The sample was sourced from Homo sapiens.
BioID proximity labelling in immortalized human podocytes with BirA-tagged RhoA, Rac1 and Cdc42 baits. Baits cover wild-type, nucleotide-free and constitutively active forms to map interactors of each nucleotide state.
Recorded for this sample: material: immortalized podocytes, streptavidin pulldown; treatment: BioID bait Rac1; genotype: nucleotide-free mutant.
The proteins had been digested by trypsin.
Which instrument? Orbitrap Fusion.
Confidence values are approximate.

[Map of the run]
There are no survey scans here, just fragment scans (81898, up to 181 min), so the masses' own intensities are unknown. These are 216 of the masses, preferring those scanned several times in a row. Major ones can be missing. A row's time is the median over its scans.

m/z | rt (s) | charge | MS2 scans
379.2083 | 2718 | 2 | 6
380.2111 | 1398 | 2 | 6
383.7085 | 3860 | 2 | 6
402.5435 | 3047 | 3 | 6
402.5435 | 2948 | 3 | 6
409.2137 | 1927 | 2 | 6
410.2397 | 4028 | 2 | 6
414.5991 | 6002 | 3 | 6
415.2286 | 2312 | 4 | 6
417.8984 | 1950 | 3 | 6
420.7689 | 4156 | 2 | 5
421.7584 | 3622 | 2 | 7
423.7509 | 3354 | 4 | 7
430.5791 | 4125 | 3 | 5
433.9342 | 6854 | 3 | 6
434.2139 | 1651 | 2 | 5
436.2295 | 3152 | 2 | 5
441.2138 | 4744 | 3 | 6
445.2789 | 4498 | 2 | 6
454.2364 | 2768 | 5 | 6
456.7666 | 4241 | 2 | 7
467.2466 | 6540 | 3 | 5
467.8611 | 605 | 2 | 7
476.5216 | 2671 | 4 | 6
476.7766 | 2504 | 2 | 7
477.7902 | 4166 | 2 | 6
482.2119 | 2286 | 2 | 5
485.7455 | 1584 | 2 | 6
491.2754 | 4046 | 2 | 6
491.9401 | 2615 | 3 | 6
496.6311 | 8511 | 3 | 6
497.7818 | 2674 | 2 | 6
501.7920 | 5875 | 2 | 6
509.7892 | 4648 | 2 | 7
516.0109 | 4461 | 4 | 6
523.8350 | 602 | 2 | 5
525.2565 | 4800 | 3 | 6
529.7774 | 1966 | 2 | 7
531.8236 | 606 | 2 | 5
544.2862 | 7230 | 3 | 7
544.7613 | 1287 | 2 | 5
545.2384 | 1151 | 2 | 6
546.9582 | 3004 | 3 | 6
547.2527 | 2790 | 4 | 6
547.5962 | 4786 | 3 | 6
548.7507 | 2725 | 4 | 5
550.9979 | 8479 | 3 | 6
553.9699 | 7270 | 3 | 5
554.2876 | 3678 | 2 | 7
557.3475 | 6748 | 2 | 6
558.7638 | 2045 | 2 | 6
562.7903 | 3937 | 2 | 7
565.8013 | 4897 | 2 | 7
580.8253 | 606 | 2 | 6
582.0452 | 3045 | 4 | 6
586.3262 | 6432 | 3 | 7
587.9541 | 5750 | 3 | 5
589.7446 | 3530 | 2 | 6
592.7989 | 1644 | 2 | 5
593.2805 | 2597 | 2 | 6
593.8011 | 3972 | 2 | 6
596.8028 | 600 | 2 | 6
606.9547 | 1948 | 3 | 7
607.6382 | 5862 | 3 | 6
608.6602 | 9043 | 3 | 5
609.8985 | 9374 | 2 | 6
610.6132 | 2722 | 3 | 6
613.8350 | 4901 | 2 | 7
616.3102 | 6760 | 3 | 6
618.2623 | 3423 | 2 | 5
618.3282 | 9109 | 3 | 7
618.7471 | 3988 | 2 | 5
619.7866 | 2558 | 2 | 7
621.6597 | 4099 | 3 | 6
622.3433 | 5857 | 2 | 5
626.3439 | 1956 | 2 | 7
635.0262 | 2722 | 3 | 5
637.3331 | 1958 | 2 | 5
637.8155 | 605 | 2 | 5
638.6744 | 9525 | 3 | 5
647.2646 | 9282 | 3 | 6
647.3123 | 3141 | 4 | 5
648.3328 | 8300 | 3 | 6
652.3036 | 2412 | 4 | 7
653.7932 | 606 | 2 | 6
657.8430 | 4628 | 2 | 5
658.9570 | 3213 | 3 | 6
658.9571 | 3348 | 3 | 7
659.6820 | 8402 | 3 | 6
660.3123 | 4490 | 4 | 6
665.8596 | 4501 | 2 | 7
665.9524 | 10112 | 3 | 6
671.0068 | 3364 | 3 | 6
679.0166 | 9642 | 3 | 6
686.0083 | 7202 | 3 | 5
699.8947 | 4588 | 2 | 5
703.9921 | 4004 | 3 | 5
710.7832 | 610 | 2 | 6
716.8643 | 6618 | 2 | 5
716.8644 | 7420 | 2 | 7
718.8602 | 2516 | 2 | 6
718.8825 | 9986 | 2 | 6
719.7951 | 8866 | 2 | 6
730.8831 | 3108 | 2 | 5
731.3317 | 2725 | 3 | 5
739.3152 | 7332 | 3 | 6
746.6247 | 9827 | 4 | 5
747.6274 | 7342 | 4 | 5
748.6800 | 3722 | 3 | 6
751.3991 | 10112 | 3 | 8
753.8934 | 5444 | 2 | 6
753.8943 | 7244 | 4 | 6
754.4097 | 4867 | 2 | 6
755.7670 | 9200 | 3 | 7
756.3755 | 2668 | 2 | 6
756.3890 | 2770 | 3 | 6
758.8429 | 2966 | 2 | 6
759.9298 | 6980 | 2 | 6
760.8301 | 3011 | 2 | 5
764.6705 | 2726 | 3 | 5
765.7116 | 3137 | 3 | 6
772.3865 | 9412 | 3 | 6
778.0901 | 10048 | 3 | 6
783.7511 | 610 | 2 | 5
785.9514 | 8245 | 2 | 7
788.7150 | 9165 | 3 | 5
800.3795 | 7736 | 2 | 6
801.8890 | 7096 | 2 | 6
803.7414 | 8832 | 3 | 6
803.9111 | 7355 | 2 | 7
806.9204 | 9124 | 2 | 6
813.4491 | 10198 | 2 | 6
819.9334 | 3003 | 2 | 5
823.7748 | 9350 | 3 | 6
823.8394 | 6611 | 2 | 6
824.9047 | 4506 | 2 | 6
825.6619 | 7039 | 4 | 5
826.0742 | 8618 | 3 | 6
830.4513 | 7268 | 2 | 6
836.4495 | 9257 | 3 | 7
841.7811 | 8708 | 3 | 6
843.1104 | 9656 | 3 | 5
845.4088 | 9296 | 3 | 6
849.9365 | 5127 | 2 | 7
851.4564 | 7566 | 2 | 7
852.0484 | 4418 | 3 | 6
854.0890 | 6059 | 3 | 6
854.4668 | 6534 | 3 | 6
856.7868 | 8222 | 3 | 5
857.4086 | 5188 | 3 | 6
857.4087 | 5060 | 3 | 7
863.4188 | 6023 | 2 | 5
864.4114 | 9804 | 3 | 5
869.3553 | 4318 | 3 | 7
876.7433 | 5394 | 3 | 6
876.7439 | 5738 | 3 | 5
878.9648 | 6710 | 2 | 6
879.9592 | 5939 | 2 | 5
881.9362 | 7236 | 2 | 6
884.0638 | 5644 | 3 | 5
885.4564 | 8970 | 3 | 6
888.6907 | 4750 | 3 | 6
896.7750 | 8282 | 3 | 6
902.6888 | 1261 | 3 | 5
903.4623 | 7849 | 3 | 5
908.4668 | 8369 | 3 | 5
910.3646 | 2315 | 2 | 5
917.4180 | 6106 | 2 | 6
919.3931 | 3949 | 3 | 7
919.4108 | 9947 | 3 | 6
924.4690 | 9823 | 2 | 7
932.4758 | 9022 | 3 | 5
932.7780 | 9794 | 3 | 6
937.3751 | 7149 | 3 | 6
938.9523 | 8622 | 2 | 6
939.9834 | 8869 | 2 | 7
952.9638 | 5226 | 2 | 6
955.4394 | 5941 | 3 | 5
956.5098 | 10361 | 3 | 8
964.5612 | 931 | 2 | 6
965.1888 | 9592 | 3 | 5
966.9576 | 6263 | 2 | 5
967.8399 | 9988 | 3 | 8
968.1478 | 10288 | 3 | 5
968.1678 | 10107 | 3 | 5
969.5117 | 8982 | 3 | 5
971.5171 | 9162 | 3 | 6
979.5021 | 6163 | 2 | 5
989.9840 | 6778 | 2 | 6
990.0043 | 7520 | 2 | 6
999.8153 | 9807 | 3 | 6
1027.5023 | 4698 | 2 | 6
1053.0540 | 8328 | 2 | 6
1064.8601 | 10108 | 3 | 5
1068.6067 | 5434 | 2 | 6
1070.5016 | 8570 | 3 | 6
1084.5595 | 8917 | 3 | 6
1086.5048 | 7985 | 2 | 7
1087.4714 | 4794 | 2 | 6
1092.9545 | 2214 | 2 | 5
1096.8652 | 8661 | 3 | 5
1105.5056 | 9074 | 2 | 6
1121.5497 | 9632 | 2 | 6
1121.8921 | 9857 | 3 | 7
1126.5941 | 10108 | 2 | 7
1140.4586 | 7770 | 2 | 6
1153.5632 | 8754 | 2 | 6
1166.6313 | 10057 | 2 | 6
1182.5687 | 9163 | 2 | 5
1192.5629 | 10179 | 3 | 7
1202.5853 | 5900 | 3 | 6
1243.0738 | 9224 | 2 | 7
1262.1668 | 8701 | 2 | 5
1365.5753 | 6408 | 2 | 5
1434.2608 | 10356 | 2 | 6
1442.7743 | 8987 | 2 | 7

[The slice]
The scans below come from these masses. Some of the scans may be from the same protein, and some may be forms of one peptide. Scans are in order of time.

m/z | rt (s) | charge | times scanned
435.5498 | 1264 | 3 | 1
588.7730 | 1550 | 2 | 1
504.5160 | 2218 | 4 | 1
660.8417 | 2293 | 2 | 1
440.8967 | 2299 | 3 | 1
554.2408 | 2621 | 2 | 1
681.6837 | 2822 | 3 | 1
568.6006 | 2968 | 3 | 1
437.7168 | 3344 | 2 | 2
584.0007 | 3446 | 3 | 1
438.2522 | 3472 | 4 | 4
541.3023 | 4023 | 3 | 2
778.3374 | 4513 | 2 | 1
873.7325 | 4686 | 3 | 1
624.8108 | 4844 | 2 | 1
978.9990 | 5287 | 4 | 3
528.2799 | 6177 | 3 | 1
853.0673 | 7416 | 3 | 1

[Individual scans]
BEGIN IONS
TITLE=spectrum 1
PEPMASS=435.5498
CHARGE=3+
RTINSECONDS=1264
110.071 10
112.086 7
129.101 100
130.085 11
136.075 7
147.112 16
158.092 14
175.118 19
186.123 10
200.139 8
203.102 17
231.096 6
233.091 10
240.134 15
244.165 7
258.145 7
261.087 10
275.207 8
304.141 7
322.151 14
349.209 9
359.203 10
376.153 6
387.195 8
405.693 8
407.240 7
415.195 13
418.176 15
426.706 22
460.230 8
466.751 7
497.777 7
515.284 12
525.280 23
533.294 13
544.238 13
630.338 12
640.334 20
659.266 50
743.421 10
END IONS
Possible sequences:
#1 REEEDIEEKK 99%
Annotation: 112.086 (imm R-NH3), 129.101 (y1-H2O), 130.085 (y1-NH3), 147.112 (y1), 258.145 (y4-H2O(2+)), 275.207 (y2), 387.195 (a3), 415.195 (b3), 515.284 (y4-H2O), 533.294 (y4), 544.238 (b4), 659.266 (b5)

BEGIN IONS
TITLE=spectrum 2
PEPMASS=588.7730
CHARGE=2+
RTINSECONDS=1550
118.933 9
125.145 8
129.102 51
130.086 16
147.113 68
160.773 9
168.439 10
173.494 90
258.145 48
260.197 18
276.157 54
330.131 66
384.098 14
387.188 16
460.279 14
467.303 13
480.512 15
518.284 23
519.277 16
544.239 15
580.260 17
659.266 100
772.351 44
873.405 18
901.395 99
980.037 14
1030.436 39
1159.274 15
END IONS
Against scan 1, this peptide measures about 128.10 Da lighter. Shared peaks include that scan's b4, b5 and y1.
Possible sequences:
#1 REEEDIEEK 99%
Annotation: 129.102 (y1-H2O), 130.086 (y1-NH3), 147.113 (y1), 258.145 (y2-H2O), 276.157 (y2), 387.188 (y3-H2O), 518.284 (y4), 544.239 (b4), 580.260 (parent-NH3(2+)), 659.266 (b5), 772.351 (b6), 901.395 (b7), 1030.436 (b8)

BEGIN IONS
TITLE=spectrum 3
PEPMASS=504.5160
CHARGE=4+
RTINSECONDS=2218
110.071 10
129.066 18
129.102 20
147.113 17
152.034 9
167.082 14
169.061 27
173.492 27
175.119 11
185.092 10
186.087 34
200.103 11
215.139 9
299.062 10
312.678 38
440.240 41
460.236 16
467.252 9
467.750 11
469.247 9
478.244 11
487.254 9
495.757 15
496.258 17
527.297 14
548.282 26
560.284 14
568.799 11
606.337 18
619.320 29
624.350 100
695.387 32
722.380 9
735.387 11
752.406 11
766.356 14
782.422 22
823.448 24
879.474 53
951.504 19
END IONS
Possible sequences:
#1 GQQQRPLEAQPSAPGHSVK 90%
Annotation: 110.071 (imm H), 129.102 (y1-H2O), 147.113 (y1), 167.082 (PS-H2O internal), 169.061 (b2-NH3), 185.092 (PS internal), 186.087 (b2), 200.103 (AQ internal), 312.678 (y6(2+)), 440.240 (y9(2+)), 469.247 (b8(2+)), 478.244 (PGHSV internal), 495.757 (b9-H2O(2+)), 496.258 (b9-NH3(2+)), 527.297 (y5), 560.284 (b10-NH3(2+)), 568.799 (b10(2+)), 606.337 (y6-H2O), 624.350 (y6), 695.387 (y7), 782.422 (y8), 879.474 (y9)

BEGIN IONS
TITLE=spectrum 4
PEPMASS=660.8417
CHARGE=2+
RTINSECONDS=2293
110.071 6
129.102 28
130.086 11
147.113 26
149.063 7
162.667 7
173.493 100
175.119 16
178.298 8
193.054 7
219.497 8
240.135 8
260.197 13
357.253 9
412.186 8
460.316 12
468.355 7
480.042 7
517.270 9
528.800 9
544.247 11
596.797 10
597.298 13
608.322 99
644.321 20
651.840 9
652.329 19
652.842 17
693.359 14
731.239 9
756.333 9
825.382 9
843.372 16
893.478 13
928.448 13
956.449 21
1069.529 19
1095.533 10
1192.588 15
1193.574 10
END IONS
Possible sequences:
#1 KPSDSLSVASSSR 90%
Annotation: 175.119 (y1), 596.797 (y12(2+)), 597.298 (y12(2+) M+1), 651.840 (parent-H2O(2+)), 652.329 (parent-NH3(2+)), 693.359 (y7), 893.478 (y9), 1095.533 (y11), 1192.588 (y12)

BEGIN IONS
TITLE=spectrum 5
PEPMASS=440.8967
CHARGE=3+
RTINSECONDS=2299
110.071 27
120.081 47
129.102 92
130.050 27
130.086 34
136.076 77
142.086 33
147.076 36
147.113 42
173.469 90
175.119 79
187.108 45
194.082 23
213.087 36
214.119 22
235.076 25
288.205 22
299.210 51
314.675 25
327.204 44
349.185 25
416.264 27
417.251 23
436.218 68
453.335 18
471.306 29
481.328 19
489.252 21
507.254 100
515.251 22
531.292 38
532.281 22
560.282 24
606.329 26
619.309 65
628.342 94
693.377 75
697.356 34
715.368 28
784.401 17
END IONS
Possible sequences:
#1 KPSDSLSVASSSR 99%
Annotation: 175.119 (y1), 314.675 (b6(2+)), 349.185 (y3), 436.218 (y4), 489.252 (y5-H2O), 507.254 (y5), 515.251 (b5), 606.329 (y6), 628.342 (b6), 697.356 (b7-H2O), 715.368 (b7)

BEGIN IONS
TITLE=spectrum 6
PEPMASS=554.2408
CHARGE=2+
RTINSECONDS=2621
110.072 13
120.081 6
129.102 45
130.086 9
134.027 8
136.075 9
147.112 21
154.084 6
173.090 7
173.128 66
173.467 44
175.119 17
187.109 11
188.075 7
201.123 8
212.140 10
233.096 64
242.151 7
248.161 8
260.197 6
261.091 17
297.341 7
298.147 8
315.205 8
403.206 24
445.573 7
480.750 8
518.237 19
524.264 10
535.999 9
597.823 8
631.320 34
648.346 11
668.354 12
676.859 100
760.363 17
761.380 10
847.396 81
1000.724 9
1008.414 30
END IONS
Possible sequences:
#1 VC(+58.01)SELDNNR 99%
Annotation: 175.119 (y1), 233.096 (a2), 261.091 (b2), 403.206 (y3), 518.237 (y4), 631.320 (y5), 760.363 (y6), 847.396 (y7), 1008.414 (y8)

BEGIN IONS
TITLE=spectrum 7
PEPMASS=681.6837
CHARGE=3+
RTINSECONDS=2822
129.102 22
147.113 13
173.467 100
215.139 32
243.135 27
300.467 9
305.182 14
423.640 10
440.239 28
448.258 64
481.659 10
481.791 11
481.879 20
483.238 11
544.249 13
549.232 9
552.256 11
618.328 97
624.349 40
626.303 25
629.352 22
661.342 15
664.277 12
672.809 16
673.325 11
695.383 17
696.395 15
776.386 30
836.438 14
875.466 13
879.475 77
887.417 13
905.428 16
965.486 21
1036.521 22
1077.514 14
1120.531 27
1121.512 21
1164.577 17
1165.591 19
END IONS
Possible sequences:
#1 (+27.99)-GQQQRPLEAQPSAPGHSVK 25%
#2 something unlisted 75%
Annotation: 129.102 (y1-H2O), 147.113 (y1), 440.239 (y9(2+)), 624.349 (y6), 626.303 (b5), 695.383 (y7), 836.438 (b7), 879.475 (y9), 965.486 (b8), 1036.521 (b9), 1164.577 (b10), 1165.591 (b10 M+1)

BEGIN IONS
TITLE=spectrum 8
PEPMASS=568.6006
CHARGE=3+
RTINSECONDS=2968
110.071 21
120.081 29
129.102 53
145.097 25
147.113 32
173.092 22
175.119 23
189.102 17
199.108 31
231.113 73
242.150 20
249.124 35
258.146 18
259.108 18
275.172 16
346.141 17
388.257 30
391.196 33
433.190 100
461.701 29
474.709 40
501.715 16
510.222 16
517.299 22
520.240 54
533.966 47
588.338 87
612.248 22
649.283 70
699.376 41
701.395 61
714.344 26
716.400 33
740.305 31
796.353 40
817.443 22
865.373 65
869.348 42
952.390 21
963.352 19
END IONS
Possible sequences:
#1 EFTDHQETQAELQK 99%
Annotation: 110.071 (imm H), 120.081 (imm F), 129.102 (y1-H2O), 147.113 (y1), 249.124 (a2), 258.146 (y2-NH3), 259.108 (b2-H2O), 275.172 (y2), 388.257 (y3), 517.299 (y4), 588.338 (y5), 612.248 (b5-H2O), 699.376 (y6-NH3), 714.344 (y12(2+)), 716.400 (y6), 740.305 (b6-H2O), 817.443 (y7), 869.348 (b7-H2O)

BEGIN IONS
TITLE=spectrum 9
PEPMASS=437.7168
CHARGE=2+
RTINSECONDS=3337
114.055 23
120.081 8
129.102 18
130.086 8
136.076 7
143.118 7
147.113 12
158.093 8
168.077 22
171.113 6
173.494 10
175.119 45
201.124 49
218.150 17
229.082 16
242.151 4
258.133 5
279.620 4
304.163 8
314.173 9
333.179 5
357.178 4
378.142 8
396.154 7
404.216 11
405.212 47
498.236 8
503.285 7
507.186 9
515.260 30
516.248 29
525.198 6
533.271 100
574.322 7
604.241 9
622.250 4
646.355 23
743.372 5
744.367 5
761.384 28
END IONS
Possible sequences:
#1 (+42.01)-ADIQTER 99%
Annotation: 114.055 (b1), 158.093 (y1-NH3), 175.119 (y1), 229.082 (b2), 242.151 (IQ internal), 258.133 (y4-H2O(2+)), 304.163 (y2), 314.173 (a3), 357.178 (DIQ internal), 405.212 (y3), 515.260 (y4-H2O), 516.248 (y4-NH3), 533.271 (y4), 646.355 (y5), 743.372 (y6-H2O), 744.367 (y6-NH3), 761.384 (y6)

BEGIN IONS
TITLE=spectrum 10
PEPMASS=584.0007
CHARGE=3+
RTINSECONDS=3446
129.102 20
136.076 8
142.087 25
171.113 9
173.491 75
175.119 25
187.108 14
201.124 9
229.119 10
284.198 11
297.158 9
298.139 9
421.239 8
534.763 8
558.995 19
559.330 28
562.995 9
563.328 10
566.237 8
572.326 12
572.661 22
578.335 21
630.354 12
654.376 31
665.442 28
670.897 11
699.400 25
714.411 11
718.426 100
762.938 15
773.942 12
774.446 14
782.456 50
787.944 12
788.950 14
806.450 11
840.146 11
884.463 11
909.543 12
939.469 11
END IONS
Possible sequences:
#1 K(+58.01)QKQNRPIPQWIR 75%
#2 something unlisted 25%
Annotation: 175.119 (y1), 297.158 (b2-H2O), 298.139 (b2-NH3), 421.239 (b6(2+)), 578.335 (parent-NH3(3+)), 630.354 (b10-NH3(2+)), 654.376 (y10(2+)), 699.400 (y5), 718.426 (y11(2+)), 773.942 (y12-NH3(2+)), 774.446 (y12-NH3(2+) M+1), 782.456 (y12(2+)), 909.543 (y7)

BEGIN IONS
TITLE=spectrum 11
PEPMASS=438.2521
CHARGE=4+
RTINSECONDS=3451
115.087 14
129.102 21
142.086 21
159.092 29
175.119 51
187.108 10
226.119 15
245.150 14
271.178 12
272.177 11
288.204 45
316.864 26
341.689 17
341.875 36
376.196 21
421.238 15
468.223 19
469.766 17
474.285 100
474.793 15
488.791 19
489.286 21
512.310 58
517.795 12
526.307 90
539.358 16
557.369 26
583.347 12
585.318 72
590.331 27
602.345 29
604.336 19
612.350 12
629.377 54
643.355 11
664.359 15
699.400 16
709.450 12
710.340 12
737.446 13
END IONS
Possible sequences:
#1 K(+58.01)QKQNRPIPQWIR 55%
#2 KQK(+58.01)QNRPIPQWIR 20%
#3 something unlisted 25%
The site of the modification is ambiguous.
Annotation (best match): 159.092 (imm W), 175.119 (y1), 226.119 (PQ internal), 271.178 (y2-NH3), 288.204 (y2), 341.689 (y5-NH3(2+)), 421.238 (b6(2+)), 469.766 (b7(2+)), 474.285 (y3), 517.795 (b8-NH3(2+)), 526.307 (b8(2+)), 585.318 (y4-NH3), 602.345 (y4), 699.400 (y5)

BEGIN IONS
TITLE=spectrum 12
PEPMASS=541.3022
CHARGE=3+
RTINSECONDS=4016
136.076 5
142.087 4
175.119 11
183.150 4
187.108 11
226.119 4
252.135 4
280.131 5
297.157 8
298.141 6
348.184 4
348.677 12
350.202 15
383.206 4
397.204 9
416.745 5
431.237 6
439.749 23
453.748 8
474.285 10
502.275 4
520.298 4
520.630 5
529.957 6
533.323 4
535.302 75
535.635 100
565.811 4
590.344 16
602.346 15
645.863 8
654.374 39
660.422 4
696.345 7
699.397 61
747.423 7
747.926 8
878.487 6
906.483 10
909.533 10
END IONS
Possible sequences:
#1 QK(+58.01)QNRPIPQWIR 75%
#2 something unlisted 25%
Annotation: 175.119 (y1), 226.119 (PQ internal), 297.157 (b2-H2O), 298.141 (b2-NH3), 348.184 (b5-H2O(2+)), 348.677 (b5-NH3(2+)), 350.202 (y5(2+)), 397.204 (b6-NH3(2+)), 453.748 (b7-NH3(2+)), 474.285 (y3), 502.275 (b8-NH3(2+)), 533.323 (y8(2+)), 535.302 (parent-H2O(3+)), 535.635 (parent-NH3(3+)), 565.811 (b9-H2O(2+)), 590.344 (y9(2+)), 602.346 (y4), 645.863 (y10-NH3(2+)), 654.374 (y10(2+)), 696.345 (b5-NH3), 699.397 (y5), 747.423 (y11(2+)), 747.926 (y11(2+) M+1), 906.483 (b7-NH3), 909.533 (y7)

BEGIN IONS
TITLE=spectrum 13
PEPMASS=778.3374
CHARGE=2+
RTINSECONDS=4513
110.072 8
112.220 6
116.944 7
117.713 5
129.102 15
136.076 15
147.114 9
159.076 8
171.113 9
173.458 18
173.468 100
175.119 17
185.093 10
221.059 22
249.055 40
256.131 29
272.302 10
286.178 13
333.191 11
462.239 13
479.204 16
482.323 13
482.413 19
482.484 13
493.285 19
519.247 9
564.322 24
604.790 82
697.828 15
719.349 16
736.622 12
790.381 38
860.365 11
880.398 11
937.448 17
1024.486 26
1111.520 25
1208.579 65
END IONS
Possible sequences:
#1 SC(+58.01)VPSSFAQEESAR 99%
Annotation: 175.119 (y1), 221.059 (a2), 249.055 (b2), 333.191 (y3), 462.239 (y4), 604.790 (y11(2+)), 719.349 (y6), 790.381 (y7), 937.448 (y8), 1024.486 (y9), 1111.520 (y10), 1208.579 (y11)

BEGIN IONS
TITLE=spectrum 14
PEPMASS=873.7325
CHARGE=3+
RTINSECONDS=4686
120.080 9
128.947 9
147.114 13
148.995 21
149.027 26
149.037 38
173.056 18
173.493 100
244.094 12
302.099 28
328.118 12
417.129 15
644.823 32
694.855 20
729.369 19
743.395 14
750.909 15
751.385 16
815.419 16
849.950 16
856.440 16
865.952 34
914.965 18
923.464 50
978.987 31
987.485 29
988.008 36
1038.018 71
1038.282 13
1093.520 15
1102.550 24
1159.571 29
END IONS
Possible sequences:
#1 DGEDQTQDTELVETRPAGD(-18.01)GTFQK 15%
#2 DGEDQTQDTELVET(-18.01)RPAGDGTFQK 10%
#3 DGEDQTQDTELVETRPAGDGT(-18.01)FQK 10%
#4 DGEDQTQDTELVE(-18.01)TRPAGDGTFQK 5%
#5 something unlisted 60%
The site of the modification is ambiguous.
Annotation (best match): 120.080 (imm F), 147.114 (y1), 173.056 (b2), 244.094 (DQ internal), 302.099 (b3), 417.129 (b4), 644.823 (y12(2+)), 750.909 (y14(2+)), 815.419 (y15(2+)), 865.952 (y16(2+)), 923.464 (y17(2+)), 978.987 (y18-NH3(2+)), 987.485 (y18(2+)), 1038.018 (y19(2+)), 1093.520 (y20-NH3(2+)), 1159.571 (y11)

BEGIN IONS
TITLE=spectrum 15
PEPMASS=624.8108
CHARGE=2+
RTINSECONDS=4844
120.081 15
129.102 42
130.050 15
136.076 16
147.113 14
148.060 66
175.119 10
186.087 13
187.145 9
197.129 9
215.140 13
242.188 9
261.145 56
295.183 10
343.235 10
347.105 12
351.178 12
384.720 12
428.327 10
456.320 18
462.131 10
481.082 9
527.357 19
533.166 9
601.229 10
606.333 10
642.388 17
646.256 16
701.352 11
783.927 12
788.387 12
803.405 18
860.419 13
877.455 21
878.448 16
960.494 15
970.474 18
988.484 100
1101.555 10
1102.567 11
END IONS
Possible sequences:
#1 KITIADC(+58.01)GQLE 99%
Annotation: 130.050 (y1-H2O), 148.060 (y1), 186.087 (GQ internal), 187.145 (IT-CO internal), 197.129 (IT-H2O internal), 215.140 (IT internal), 242.188 (b2), 261.145 (y2), 343.235 (b3), 347.105 (C(+58.01)GQ internal), 428.327 (a4), 456.320 (b4), 462.131 (DC(+58.01)GQ internal), 527.357 (b5), 642.388 (b6), 803.405 (b7), 860.419 (b8), 970.474 (b9-H2O), 988.484 (b9), 1101.555 (b10), 1102.567 (b10 M+1)

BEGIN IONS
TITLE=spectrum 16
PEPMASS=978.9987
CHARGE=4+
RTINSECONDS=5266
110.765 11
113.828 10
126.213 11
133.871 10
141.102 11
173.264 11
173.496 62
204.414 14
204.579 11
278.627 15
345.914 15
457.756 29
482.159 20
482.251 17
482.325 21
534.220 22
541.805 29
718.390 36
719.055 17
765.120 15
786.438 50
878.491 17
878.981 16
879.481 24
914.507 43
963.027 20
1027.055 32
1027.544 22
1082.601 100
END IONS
Possible sequences: no reliable match

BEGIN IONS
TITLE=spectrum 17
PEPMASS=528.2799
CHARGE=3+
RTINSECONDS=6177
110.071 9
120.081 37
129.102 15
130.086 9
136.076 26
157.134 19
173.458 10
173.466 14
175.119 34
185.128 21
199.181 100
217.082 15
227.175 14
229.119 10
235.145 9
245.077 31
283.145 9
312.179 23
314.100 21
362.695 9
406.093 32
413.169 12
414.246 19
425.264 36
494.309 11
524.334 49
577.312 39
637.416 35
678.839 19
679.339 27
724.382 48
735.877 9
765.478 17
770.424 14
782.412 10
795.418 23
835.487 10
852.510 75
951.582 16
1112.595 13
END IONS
Possible sequences:
#1 LIDEC(+58.01)VSQIVLHR 99%
Annotation: 110.071 (imm H), 175.119 (y1), 199.181 (a2), 217.082 (DE-CO internal), 227.175 (b2), 229.119 (ID internal), 245.077 (DE internal), 312.179 (y2), 406.093 (DEC(+58.01) internal), 425.264 (y3), 524.334 (y4), 637.416 (y5), 678.839 (y11(2+)), 679.339 (y11(2+) M+1), 765.478 (y6), 835.487 (y7-NH3), 852.510 (y7), 951.582 (y8), 1112.595 (y9)

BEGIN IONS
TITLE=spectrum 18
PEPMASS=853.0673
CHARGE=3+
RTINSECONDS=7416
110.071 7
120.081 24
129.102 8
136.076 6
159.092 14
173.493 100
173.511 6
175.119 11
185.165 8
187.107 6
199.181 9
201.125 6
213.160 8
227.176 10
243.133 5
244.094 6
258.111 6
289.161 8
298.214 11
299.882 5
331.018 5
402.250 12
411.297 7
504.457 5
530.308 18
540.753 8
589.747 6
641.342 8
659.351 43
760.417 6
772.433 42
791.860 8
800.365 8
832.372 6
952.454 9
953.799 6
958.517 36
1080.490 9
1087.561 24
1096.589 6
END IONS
Possible sequences:
#1 IVVHC(+58.01)NNNQDFQEWLEQLNR 99%
Annotation: 110.071 (imm H), 120.081 (imm F), 159.092 (imm W), 175.119 (y1), 185.165 (a2), 213.160 (b2), 243.133 (LE internal), 244.094 (QD internal), 258.111 (QE internal), 289.161 (y2), 402.250 (y3), 530.308 (y4), 540.753 (b9(2+)), 589.747 (b10-NH3(2+)), 641.342 (y5-H2O), 659.351 (y5), 772.433 (y6), 800.365 (b13(2+)), 952.454 (b8), 958.517 (y7), 1080.490 (b9), 1087.561 (y8)

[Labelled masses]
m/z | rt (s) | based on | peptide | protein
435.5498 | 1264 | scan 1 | REEEDIEEKK | DIAPH3
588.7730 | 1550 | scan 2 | REEEDIEEK | DIAPH3
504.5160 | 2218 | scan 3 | GQQQRPLEAQPSAPGHSVK | MRTFB
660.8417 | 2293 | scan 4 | KPSDSLSVASSSR | FAM83B
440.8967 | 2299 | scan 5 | KPSDSLSVASSSR | FAM83B
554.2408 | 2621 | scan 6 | VC(+58.01)SELDNNR | EPS15
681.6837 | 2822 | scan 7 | (+27.99)-GQQQRPLEAQPSAPGHSVK (only a guess) | MRTFB, if the peptide is right
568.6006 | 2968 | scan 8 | EFTDHQETQAELQK | DIAPH3
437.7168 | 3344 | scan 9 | (+42.01)-ADIQTER | RPS11
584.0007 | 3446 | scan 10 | K(+58.01)QKQNRPIPQWIR (uncertain) | RPL39P5 (or a close relative), if the peptide is right
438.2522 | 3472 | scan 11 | K(+58.01)QKQNRPIPQWIR (uncertain) | RPL39P5 (or a close relative), if the peptide is right
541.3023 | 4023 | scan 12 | QK(+58.01)QNRPIPQWIR (uncertain) | RPL39P5 (or a close relative), if the peptide is right
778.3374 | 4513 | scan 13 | SC(+58.01)VPSSFAQEESAR | FAM83B
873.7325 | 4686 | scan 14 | DGEDQTQDTELVETRPAGD(-18.01)GTFQK (only a guess) | HLA-A (or a close relative), if the peptide is right
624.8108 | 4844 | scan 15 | KITIADC(+58.01)GQLE | PPIA
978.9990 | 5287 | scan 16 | unknown | -
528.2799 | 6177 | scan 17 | LIDEC(+58.01)VSQIVLHR | DIAPH3
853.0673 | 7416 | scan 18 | IVVHC(+58.01)NNNQDFQEWLEQLNR | ARHGEF6

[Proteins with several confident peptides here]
- Scans 1, 2, 8 and 17: 4 peptides of Protein diaphanous homolog 3 (DIAPH3, Q9NSV4). These scans cover residues 460-472, 519-532 and 694-703 of its 1193 residues.
- Scans 4, 5 and 13: 2 peptides of Protein FAM83B (FAM83B, Q5T0W9). These scans cover residues 280-293 and 418-430 of its 1011 residues.